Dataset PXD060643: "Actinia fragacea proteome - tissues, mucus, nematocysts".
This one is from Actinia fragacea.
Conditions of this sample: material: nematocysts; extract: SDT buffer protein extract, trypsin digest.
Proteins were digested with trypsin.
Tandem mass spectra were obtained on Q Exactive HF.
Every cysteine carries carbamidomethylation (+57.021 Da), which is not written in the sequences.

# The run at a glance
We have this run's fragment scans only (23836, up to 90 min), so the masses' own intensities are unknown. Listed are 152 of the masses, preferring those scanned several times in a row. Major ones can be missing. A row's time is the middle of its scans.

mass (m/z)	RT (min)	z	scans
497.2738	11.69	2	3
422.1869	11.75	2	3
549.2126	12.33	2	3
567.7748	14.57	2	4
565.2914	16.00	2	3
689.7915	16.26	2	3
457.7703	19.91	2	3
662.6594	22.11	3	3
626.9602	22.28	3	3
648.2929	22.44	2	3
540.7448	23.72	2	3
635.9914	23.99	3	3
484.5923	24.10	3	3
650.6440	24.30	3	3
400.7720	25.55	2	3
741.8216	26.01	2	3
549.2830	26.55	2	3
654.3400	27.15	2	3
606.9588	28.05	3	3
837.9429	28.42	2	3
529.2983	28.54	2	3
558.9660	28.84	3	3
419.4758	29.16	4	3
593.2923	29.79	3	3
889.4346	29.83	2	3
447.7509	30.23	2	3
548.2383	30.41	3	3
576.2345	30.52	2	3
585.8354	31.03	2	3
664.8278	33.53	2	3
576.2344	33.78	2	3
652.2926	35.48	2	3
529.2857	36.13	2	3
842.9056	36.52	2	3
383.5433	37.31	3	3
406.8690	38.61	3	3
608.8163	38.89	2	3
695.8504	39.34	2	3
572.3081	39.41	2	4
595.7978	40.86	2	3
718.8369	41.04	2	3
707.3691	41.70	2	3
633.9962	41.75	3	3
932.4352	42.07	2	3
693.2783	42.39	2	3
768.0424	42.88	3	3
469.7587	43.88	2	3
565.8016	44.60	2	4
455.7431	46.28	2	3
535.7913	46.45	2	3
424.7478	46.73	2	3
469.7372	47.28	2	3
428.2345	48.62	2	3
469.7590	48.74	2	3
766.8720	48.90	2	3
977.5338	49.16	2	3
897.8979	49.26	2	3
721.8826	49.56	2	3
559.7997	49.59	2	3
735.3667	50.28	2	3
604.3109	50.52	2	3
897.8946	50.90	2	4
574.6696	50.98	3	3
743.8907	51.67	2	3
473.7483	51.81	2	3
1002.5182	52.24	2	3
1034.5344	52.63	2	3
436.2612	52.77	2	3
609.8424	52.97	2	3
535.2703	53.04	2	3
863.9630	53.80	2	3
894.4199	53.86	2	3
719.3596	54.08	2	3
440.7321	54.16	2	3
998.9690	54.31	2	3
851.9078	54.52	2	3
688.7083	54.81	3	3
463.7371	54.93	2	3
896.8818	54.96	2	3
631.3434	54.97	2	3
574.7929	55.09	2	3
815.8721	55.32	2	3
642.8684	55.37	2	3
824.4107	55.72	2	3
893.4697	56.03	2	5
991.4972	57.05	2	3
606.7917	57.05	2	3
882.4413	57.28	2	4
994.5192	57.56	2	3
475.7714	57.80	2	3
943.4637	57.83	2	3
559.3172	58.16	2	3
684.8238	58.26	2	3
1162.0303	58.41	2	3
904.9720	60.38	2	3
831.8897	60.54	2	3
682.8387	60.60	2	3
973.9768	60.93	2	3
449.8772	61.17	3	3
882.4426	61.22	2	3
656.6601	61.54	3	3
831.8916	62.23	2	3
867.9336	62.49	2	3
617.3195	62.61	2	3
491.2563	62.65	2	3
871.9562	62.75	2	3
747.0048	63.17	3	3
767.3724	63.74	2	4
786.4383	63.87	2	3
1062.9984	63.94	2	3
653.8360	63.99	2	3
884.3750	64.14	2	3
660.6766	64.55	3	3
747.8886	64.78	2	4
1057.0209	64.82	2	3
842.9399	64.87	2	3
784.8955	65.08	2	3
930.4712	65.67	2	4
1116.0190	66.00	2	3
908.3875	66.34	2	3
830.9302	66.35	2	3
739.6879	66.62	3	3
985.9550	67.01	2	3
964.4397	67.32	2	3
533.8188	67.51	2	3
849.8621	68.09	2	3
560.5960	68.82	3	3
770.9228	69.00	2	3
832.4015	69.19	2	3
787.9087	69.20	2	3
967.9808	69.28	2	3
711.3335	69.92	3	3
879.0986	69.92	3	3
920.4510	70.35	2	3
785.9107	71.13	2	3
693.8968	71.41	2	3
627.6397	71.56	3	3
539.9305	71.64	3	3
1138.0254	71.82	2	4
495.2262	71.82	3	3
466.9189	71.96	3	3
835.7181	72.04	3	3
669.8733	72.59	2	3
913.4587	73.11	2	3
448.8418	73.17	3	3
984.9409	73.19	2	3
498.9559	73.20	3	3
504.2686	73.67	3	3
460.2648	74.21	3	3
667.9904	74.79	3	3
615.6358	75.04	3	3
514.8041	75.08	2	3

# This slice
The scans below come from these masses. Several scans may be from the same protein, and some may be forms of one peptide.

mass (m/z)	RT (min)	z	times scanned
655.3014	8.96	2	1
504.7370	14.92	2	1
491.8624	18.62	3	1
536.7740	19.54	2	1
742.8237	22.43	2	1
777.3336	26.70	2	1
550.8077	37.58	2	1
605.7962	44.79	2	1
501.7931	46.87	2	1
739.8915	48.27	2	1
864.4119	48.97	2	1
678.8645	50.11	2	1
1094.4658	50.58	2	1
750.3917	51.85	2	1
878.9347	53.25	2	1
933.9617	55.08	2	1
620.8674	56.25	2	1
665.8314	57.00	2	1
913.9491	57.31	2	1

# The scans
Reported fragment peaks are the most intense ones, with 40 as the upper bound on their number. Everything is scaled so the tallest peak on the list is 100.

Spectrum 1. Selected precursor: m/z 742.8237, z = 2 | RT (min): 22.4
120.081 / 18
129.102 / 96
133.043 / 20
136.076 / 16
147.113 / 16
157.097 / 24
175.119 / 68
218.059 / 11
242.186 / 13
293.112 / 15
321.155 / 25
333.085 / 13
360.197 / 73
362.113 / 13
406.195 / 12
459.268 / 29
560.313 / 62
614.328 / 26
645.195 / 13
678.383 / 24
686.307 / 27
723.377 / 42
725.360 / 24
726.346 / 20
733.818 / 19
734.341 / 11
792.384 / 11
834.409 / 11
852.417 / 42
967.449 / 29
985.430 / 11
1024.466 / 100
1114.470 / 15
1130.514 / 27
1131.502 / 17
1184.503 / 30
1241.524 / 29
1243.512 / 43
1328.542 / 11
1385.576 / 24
Annotation: 175.119 is y1; 360.197 is y3; 459.268 is y4; 560.313 is y5; 723.377 is y6; 852.417 is y7; 967.449 is y8; 1024.466 is y9; 1184.503 is y10; 1241.524 is y11; 1328.542 is y12; 1385.576 is y13; 157.097 is b2; 834.409 is y7-18; 129.102 is a2; 733.818 is parent-18(2+); 218.059 is internal GC; 293.112 is internal EY; 333.085 is internal CGD; 362.113 is internal GSGC; 133.043 is imm(C(cam)); 136.076 is imm(Y)
Candidate sequences:
* VGSGCGDEYTVGQR - 99%
From: Uncharacterized protein LOC116308013 (LOC116308013, A0A6P8J3J6, Actinia tenebrosa)

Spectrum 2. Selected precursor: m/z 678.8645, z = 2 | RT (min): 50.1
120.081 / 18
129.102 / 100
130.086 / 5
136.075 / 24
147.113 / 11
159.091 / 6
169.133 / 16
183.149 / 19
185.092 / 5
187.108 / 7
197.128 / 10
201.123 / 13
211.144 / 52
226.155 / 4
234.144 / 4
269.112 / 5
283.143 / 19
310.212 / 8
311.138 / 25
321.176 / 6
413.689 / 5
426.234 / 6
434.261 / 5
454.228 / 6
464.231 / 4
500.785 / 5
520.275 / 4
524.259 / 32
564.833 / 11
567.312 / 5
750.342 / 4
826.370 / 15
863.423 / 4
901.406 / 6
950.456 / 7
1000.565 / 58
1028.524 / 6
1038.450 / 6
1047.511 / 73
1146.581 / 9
Annotation: 147.113 is y1; 750.342 is y6; 863.423 is y7; 950.456 is y8; 1047.511 is y9; 524.259 is y9(2+); 1146.581 is y10; 211.144 is b2; 310.212 is b3; 129.102 is y1-18; 130.086 is y1-17; 183.149 is a2; 426.234 is internal PSLQ
Candidate sequences:
* LPVPSLQQTMDK - 99%
From: Carnitine O-acetyltransferase-like (LOC116290208, A0A6P8HKE6, Actinia tenebrosa)

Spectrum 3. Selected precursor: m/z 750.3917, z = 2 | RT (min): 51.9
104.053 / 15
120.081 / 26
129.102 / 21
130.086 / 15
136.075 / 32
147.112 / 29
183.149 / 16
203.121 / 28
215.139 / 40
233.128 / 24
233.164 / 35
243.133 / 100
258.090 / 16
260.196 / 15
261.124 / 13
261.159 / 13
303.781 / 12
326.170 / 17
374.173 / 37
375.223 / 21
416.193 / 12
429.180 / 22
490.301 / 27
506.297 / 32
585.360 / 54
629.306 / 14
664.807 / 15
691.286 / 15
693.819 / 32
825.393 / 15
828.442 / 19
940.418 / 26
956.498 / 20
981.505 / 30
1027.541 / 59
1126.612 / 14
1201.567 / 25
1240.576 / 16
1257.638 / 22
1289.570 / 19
Annotation: 147.112 is y1; 260.196 is y2; 375.223 is y3; 585.360 is y5; 828.442 is y7; 956.498 is y8; 1027.541 is y9; 1126.612 is y10; 1257.638 is y11; 243.133 is b2; 374.173 is b3; 1240.576 is b11; 129.102 is y1-18; 130.086 is y1-17; 215.139 is a2; 326.170 is internal PID; 104.053 is imm(M)
Candidate sequences:
* LEMVAQDQPIDLK - 99%
From: HECT-type E3 ubiquitin transferase (LOC116289590, A0A6P8HIJ1, Actinia tenebrosa)

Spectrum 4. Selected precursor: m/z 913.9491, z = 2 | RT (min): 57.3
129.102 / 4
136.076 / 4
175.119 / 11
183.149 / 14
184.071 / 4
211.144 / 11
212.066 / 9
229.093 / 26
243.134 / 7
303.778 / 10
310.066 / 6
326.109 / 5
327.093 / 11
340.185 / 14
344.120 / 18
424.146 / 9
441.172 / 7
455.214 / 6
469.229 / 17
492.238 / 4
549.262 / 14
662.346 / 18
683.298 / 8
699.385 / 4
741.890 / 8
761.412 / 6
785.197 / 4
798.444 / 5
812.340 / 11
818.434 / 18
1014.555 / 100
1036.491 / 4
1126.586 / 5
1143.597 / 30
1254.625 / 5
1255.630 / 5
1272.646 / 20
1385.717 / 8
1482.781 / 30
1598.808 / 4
Annotation: 175.119 is y1; 492.238 is y4; 549.262 is y5; 662.346 is y6; 761.412 is y7; 818.434 is y8; 1014.555 is y10; 1143.597 is y11; 1272.646 is y12; 1385.717 is y13; 1482.781 is y14; 741.890 is y14(2+); 229.093 is b2; 344.120 is b3; 441.172 is b4; 683.298 is b6; 812.340 is b7; 1254.625 is y12-18; 212.066 is b2-17; 326.109 is b3-18; 327.093 is b3-17; 424.146 is b4-17; 183.149 is internal PL-28; 211.144 is internal PL; 243.134 is internal LE; 340.185 is internal PLE; 455.214 is internal DPLE; 469.229 is internal PLEE; 1255.630 is y12-18 13C
Candidate sequences:
* NNDPLEEPVGVLGTTDR isolated at M+1 - 99%
From: Carnitine O-acetyltransferase-like (LOC116290208, A0A6P8HKE6, Actinia tenebrosa)

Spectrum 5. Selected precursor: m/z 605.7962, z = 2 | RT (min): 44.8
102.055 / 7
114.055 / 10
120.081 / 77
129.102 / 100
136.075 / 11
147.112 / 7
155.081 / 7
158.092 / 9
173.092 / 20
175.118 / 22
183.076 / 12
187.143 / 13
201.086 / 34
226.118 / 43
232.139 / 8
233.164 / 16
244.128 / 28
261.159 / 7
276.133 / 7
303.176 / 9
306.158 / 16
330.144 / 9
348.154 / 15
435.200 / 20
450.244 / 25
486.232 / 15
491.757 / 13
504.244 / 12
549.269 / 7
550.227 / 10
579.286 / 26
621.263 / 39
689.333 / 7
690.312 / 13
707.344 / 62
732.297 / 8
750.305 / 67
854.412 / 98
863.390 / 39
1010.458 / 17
Annotation: 175.118 is y1; 232.139 is y2; 303.176 is y3; 450.244 is y4; 579.286 is y5; 707.344 is y6; 854.412 is y7; 491.757 is y8(2+); 549.269 is y9(2+); 114.055 is b1; 504.244 is b4; 158.092 is y1-17; 689.333 is y6-18; 690.312 is y6-17; 486.232 is b4-18; 201.086 is a2; 244.128 is internal DK; 276.133 is internal FQ; 102.055 is imm(E); 120.081 is imm(F)
Candidate sequences:
* [Acetyl]-ADKFQEFAGR - 99%
From: Prohibitin (LOC116300145, A0A6P8IE11, Actinia tenebrosa)
Probable co-eluting peptide: EAFLEADEMR (2+), giving 306.158 is y2; 348.154 is b3; 435.200 is y3; 550.227 is y4; 621.263 is y5; 750.305 is y6; 863.390 is y7; 1010.458 is y8

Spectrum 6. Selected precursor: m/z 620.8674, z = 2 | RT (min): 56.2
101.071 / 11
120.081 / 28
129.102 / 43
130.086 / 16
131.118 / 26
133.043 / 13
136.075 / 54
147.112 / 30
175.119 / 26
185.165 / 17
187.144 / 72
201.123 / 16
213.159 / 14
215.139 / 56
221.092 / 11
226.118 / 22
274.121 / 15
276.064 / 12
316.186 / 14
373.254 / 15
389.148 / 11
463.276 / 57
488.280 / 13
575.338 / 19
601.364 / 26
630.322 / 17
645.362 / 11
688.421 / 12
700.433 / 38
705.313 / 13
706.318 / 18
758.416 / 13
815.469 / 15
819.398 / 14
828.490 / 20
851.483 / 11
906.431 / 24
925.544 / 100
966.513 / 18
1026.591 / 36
Annotation: 175.119 is y1; 373.254 is y3; 488.280 is y4; 601.364 is y5; 700.433 is y6; 828.490 is y7; 925.544 is y8; 463.276 is y8(2+); 1026.591 is y9; 215.139 is b2; 316.186 is b3; 187.144 is a2; 185.165 is internal VL-28; 213.159 is internal VL; 226.118 is internal PQ; 101.071 is imm(Q)
Candidate sequences:
* TITPQVLDVVR - 99%
From: Constitutive coactivator of PPAR-gamma-like protein 1 (LOC116305459, A0A6P8IZ60, Actinia tenebrosa)
Probable co-eluting peptide: LCDYISLVEK (2+), giving 147.112 is y1; 274.121 is b2; 389.148 is b3; 575.338 is y5; 688.421 is y6; 851.483 is y7; 966.513 is y8

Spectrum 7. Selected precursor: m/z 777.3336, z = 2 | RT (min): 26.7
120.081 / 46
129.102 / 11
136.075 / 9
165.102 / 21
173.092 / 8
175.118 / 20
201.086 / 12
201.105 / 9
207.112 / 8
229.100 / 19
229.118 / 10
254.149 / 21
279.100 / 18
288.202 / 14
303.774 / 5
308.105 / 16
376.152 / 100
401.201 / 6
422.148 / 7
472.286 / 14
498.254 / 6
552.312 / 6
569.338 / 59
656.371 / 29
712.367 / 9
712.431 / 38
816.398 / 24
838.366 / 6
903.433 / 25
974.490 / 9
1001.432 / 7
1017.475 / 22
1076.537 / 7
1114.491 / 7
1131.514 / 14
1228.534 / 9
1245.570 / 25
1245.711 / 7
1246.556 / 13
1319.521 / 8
Annotation: 175.118 is y1; 288.202 is y2; 472.286 is y4; 569.338 is y5; 656.371 is y6; 816.398 is y7; 903.433 is y8; 1017.475 is y9; 1131.514 is y10; 1245.570 is y11; 308.105 is b2; 422.148 is b3; 552.312 is y5-17; 1114.491 is y10-17; 1228.534 is y11-17; 120.081 is imm(F)
Candidate sequences:
* FCNNNSCSPPSIR isolated at M+1 - 99%
From: Phosphofurin acidic cluster sorting protein 2-like (LOC116294415, A0A6P8HYY0, Actinia tenebrosa)

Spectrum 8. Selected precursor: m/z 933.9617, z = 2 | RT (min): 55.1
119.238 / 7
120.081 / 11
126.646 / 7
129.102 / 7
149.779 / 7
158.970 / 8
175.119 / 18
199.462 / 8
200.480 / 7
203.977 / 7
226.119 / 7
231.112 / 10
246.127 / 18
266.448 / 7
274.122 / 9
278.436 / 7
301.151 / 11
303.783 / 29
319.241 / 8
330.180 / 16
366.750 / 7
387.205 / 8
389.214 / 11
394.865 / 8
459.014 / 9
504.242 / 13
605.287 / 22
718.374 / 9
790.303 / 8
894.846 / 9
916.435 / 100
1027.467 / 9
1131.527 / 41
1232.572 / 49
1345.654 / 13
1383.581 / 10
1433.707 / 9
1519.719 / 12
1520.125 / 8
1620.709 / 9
Annotation: 175.119 is y1; 389.214 is y3; 504.242 is y4; 605.287 is y5; 916.435 is y8; 1131.527 is y10; 1232.572 is y11; 1345.654 is y12; 1519.719 is y14; 1027.467 is y9-17; 231.112 is b2-18; 330.180 is b3-18; 718.374 is b7-18; 226.119 is internal QP; 120.081 is imm(F)
Candidate sequences:
* FTVSSLTSQPVDTDVDR - 99%
From: Phosphofurin acidic cluster sorting protein 2-like (LOC116294415, A0A6P8HYY0, Actinia tenebrosa)

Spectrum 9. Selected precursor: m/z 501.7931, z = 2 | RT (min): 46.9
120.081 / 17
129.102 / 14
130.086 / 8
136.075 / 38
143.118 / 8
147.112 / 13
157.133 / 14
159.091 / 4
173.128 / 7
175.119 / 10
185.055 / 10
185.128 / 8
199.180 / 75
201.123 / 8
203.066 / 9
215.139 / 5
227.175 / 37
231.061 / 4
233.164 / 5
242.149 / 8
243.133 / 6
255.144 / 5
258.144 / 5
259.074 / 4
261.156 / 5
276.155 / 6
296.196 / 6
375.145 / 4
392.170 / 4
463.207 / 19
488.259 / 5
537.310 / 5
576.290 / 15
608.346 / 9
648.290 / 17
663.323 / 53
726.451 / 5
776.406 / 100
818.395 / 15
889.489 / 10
Annotation: 175.119 is y1; 392.170 is y3; 463.207 is y4; 576.290 is y5; 663.323 is y6; 776.406 is y7; 889.489 is y8; 227.175 is b2; 375.145 is y3-17; 199.180 is a2; 157.133 is internal LA-28; 173.128 is internal LS-28; 185.128 is internal LA; 201.123 is internal LS
Candidate sequences:
* IILSLACGR - 99%
From: Transcriptional activator protein Pur-beta-like isoform X1 (LOC116306205, A0A6P8IY80, Actinia tenebrosa)

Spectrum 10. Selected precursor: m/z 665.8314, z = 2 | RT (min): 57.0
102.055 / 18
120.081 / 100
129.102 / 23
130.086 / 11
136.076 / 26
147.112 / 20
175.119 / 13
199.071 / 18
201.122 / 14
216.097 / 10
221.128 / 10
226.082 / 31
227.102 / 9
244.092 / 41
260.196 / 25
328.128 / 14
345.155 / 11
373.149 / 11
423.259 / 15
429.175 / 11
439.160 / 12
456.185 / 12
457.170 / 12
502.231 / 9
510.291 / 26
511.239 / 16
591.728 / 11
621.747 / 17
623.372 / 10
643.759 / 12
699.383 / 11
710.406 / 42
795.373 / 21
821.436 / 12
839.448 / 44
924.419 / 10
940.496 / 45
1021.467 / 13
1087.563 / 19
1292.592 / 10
Annotation: 147.112 is y1; 260.196 is y2; 423.259 is y3; 510.291 is y4; 623.372 is y5; 710.406 is y6; 839.448 is y7; 940.496 is y8; 1087.563 is y9; 244.092 is b2; 129.102 is y1-18; 130.086 is y1-17; 821.436 is y7-18; 226.082 is b2-18; 373.149 is b3-18; 102.055 is a1; 216.097 is a2; 201.122 is internal SL; 120.081 is imm(F); 136.076 is imm(Y)
Candidate sequences:
* ENFTESLSYLK - 99%
From: Carnitine O-acetyltransferase-like (LOC116290208, A0A6P8HKE6, Actinia tenebrosa)

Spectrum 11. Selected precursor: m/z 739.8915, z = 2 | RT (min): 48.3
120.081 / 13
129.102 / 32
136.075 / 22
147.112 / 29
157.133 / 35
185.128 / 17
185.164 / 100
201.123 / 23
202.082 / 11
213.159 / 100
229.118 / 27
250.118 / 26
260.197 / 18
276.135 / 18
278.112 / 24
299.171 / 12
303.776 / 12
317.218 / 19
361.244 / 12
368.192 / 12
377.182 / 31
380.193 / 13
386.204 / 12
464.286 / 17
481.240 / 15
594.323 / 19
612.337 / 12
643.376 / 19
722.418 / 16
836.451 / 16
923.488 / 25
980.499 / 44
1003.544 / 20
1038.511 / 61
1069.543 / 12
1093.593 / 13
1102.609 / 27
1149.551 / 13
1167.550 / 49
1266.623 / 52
Annotation: 147.112 is y1; 980.499 is y8; 1093.593 is y9; 185.128 is b2; 299.171 is b3; 386.204 is b4; 129.102 is y1-18; 368.192 is b4-18; 157.133 is a2; 136.075 is imm(Y)
Candidate sequences:
* AINSLSYNQLVEK - 90%
From: Ubiquitin carboxyl-terminal hydrolase (LOC116299703, A0A6P8IAP9, Actinia tenebrosa)

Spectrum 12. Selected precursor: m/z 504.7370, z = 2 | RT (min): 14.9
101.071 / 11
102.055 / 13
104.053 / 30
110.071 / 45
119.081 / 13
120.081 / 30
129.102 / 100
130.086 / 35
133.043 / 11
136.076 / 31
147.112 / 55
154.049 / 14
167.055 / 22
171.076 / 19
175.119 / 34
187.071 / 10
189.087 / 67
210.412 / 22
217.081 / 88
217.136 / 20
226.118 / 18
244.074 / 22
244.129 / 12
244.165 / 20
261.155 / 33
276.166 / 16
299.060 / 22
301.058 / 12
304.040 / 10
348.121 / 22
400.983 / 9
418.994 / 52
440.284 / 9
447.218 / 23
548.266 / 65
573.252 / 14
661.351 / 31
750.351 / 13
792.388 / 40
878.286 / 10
Annotation: 147.112 is y1; 261.155 is y2; 447.218 is y4; 548.266 is y5; 661.351 is y6; 792.388 is y7; 217.081 is b2; 348.121 is b3; 129.102 is y1-18; 130.086 is y1-17; 244.129 is y2-17; 189.087 is a2; 187.071 is internal GE; 102.055 is imm(E); 104.053 is imm(M)
Candidate sequences:
* SEMITGENK - 99%
From: Transcriptional activator protein Pur-beta-like isoform X1 (LOC116306205, A0A6P8IY80, Actinia tenebrosa)

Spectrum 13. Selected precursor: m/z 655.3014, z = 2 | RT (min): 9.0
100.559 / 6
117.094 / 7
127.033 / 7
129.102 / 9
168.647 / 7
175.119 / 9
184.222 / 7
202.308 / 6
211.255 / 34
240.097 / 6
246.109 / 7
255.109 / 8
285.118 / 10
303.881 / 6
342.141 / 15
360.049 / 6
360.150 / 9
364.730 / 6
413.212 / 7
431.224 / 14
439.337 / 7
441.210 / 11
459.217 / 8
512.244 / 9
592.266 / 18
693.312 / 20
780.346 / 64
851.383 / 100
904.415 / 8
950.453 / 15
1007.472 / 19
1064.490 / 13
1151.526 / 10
Annotation: 175.119 is y1; 592.266 is y5; 693.312 is y6; 780.346 is y7; 851.383 is y8; 950.453 is y9; 1007.472 is y10; 1064.490 is y11; 1151.526 is y12; 246.109 is b3; 360.150 is b5; 459.217 is b6; 285.118 is b4-18; 342.141 is b5-18; 441.210 is b6-18; 512.244 is b7-18; 431.224 is a6
Candidate sequences:
* TGSGGVASTSESNR - 99%
From: Splicing factor 3A subunit 2 (LOC116297326, A0A6P8HYF8, Actinia tenebrosa)

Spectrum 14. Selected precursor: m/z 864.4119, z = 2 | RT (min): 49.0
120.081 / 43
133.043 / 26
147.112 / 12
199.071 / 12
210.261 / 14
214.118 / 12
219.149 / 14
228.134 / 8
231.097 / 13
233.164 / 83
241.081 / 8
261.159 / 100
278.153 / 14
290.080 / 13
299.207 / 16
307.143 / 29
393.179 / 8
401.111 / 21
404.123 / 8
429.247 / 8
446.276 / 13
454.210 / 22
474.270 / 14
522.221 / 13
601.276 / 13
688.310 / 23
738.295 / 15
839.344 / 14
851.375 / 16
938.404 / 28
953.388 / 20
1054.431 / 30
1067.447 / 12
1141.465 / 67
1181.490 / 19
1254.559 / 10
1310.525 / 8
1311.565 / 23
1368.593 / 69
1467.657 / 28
Annotation: 147.112 is y1; 278.153 is y2; 393.179 is y3; 522.221 is y4; 738.295 is y6; 839.344 is y7; 953.388 is y8; 1054.431 is y9; 1141.465 is y10; 1254.559 is y11; 1311.565 is y12; 1368.593 is y13; 1467.657 is y14; 261.159 is b2; 474.270 is b5; 233.164 is a2; 446.276 is a5; 214.118 is internal VGG; 228.134 is internal GGL; 120.081 is imm(F)
Candidate sequences:
* IFVGGLSTNTSEEDMK - 99%
From: RNA-binding protein Musashi homolog 2-like (LOC116307714, A0A6P8JAN2, Actinia tenebrosa)

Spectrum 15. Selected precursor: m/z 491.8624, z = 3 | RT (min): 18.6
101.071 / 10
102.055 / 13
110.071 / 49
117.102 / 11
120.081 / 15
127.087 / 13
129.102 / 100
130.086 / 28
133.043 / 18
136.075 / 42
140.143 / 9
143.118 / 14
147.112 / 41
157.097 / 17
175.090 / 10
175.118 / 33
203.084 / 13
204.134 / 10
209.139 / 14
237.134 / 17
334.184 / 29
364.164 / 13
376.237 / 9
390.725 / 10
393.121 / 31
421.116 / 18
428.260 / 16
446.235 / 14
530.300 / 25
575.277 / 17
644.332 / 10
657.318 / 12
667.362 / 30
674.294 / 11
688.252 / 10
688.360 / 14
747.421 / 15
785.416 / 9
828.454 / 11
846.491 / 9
Annotation: 147.112 is y1; 204.134 is y2; 364.164 is y3; 674.294 is y5; 129.102 is y1-18; 130.086 is y1-17; 102.055 is imm(E); 110.071 is imm(H); 120.081 is imm(F); 133.043 is imm(C(cam)); 136.075 is imm(Y)
Candidate sequences:
* VCCENHFYCGK - 90%
From: Uncharacterized protein LOC116308013 (LOC116308013, A0A6P8J3J6, Actinia tenebrosa)

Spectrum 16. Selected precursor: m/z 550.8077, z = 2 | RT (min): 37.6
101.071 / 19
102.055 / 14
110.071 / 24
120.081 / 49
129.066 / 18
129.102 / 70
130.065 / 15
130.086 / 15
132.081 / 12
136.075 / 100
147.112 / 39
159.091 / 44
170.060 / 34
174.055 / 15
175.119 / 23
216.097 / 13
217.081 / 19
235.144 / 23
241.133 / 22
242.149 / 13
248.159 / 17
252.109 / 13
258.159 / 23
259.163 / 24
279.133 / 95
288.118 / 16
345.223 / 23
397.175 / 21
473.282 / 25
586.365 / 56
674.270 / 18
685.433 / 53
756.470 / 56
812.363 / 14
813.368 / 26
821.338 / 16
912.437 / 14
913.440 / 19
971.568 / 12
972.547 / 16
Annotation: 175.119 is y1; 345.223 is y3; 473.282 is y4; 586.365 is y5; 685.433 is y6; 756.470 is y7; 972.547 is y9; 129.066 is b2; 216.097 is b3; 101.071 is a2; 288.118 is internal ASE; 102.055 is imm(E)
Candidate sequences:
* GASEAVLQGIR - 99%
From: Stress response protein nst1-like (LOC116306919, A0A6P8J0C4, Actinia tenebrosa)

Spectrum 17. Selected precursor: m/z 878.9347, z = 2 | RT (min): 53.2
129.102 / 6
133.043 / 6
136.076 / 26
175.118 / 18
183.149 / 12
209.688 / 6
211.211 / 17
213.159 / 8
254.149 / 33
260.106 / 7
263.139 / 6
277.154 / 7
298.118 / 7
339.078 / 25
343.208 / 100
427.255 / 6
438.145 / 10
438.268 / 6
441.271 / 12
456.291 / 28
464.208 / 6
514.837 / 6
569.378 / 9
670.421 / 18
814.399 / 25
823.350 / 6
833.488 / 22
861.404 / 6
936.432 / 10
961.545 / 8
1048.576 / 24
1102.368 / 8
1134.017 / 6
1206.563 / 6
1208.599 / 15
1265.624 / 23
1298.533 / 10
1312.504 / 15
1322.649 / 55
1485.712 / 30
Annotation: 175.118 is y1; 343.208 is y3; 456.291 is y4; 569.378 is y5; 670.421 is y6; 833.488 is y7; 961.545 is y8; 1048.576 is y9; 1208.599 is y10; 1265.624 is y11; 1322.649 is y12; 1485.712 is y13; 254.149 is b3-18; 277.154 is internal IY; 438.145 is internal YGGC; 133.043 is imm(C(cam)); 136.076 is imm(Y)
Candidate sequences:
* GTIYGGCSQYTIIPAR - 99%
From: Uncharacterized protein LOC116308013 (LOC116308013, A0A6P8J3J6, Actinia tenebrosa)

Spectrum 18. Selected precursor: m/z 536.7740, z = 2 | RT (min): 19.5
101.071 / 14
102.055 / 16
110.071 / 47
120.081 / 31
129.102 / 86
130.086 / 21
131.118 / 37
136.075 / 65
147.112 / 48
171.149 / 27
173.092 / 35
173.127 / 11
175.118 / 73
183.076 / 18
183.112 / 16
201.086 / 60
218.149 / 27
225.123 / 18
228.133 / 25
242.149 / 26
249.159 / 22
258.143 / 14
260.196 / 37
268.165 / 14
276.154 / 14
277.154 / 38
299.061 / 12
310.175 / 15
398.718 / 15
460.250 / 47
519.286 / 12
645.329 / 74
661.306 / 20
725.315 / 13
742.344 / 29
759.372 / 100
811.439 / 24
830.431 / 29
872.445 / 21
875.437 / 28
Annotation: 175.118 is y1; 460.250 is y4; 645.329 is y6; 759.372 is y7; 201.086 is b2; 742.344 is y7-17; 183.076 is b2-18; 102.055 is a1; 173.092 is a2; 101.071 is imm(Q)
Candidate sequences:
* EAINGQGIDR - 99%
From: Carnitine O-acetyltransferase-like (LOC116290208, A0A6P8HKE6, Actinia tenebrosa)

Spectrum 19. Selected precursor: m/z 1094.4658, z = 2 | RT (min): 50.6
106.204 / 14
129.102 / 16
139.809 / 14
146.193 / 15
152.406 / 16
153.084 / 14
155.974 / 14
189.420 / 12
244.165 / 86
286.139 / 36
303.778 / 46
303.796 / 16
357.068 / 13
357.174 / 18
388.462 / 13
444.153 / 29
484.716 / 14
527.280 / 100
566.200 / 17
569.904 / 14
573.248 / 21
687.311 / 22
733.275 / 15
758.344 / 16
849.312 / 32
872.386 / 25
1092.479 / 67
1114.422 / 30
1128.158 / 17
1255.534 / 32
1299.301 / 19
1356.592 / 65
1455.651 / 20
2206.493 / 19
Annotation: 244.165 is y2; 527.280 is y5; 687.311 is y6; 758.344 is y7; 872.386 is y8; 1092.479 is y10; 1255.534 is y11; 1356.592 is y12; 1455.651 is y13; 286.139 is b3; 357.174 is b4; 573.248 is b6; 733.275 is b7; 129.102 is y1-18; 444.153 is internal CPAD
Candidate sequences:
* DGLADTCVTYGYNACPADPK - 99%
From: Uncharacterized protein LOC116307825 isoform X1 (LOC116307825, A0A6P8J879, Actinia tenebrosa)

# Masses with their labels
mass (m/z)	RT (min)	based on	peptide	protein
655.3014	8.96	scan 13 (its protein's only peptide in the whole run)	TGSGGVASTSESNR	Splicing factor 3A subunit 2 (A0A6P8HYF8) (rests on one peptide)
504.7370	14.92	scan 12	SEMITGENK	Transcriptional activator protein Pur-beta-like isoform X1 (A0A6P8IY80)
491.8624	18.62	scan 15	VCCENHFYCGK	Uncharacterized protein LOC116308013 (A0A6P8J3J6)
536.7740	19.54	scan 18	EAINGQGIDR	Carnitine O-acetyltransferase-like (A0A6P8HKE6)
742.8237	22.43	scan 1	VGSGCGDEYTVGQR	Uncharacterized protein LOC116308013 (A0A6P8J3J6)
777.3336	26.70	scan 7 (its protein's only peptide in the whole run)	FCNNNSCSPPSIR isolated at M+1	Phosphofurin acidic cluster sorting protein 2-like (A0A6P8HYY0) (rests on one peptide)
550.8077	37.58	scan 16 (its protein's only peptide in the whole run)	GASEAVLQGIR	Stress response protein nst1-like (A0A6P8J0C4) (rests on one peptide)
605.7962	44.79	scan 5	[Acetyl]-ADKFQEFAGR	Prohibitin (A0A6P8IE11)
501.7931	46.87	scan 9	IILSLACGR	Transcriptional activator protein Pur-beta-like isoform X1 (A0A6P8IY80)
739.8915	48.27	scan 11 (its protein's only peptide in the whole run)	AINSLSYNQLVEK	Ubiquitin carboxyl-terminal hydrolase (A0A6P8IAP9) (rests on one peptide)
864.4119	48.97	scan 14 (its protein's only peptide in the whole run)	IFVGGLSTNTSEEDMK	RNA-binding protein Musashi homolog 2-like (A0A6P8JAN2) (rests on one peptide)
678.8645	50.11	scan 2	LPVPSLQQTMDK	Carnitine O-acetyltransferase-like (A0A6P8HKE6)
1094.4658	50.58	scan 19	DGLADTCVTYGYNACPADPK	Uncharacterized protein LOC116307825 isoform X1 (A0A6P8J879)
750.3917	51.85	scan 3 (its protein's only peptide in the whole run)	LEMVAQDQPIDLK	HECT-type E3 ubiquitin transferase (A0A6P8HIJ1) (rests on one peptide)
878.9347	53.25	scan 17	GTIYGGCSQYTIIPAR	Uncharacterized protein LOC116308013 (A0A6P8J3J6)
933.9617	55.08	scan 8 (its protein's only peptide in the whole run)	FTVSSLTSQPVDTDVDR	Phosphofurin acidic cluster sorting protein 2-like (A0A6P8HYY0) (rests on one peptide)
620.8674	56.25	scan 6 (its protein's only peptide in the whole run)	TITPQVLDVVR	Constitutive coactivator of PPAR-gamma-like protein 1 (A0A6P8IZ60) (rests on one peptide)
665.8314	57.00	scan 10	ENFTESLSYLK	Carnitine O-acetyltransferase-like (A0A6P8HKE6)
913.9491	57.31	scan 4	NNDPLEEPVGVLGTTDR isolated at M+1	Carnitine O-acetyltransferase-like (A0A6P8HKE6)

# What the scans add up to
- Scans 1, 15 and 17: 3 peptides of Uncharacterized protein LOC116308013 (LOC116308013, A0A6P8J3J6, Actinia tenebrosa). These scans cover residues 76-100 and 123-138 of its 353 residues.
- Scans 2, 4, 10 and 18: 4 peptides of Carnitine O-acetyltransferase-like (LOC116290208, A0A6P8HKE6, Actinia tenebrosa). These scans cover residues 59-70, 148-158, 258-274 and 535-544 of its 649 residues.
- Scans 7 and 8: 2 peptides of Phosphofurin acidic cluster sorting protein 2-like (LOC116294415, A0A6P8HYY0, Actinia tenebrosa). These scans cover residues 169-185 and 503-515 of its 850 residues.
- Scans 9 and 12: 2 peptides of Transcriptional activator protein Pur-beta-like isoform X1 (LOC116306205, A0A6P8IY80, Actinia tenebrosa). These scans cover residues 67-75 and 108-116 of its 255 residues.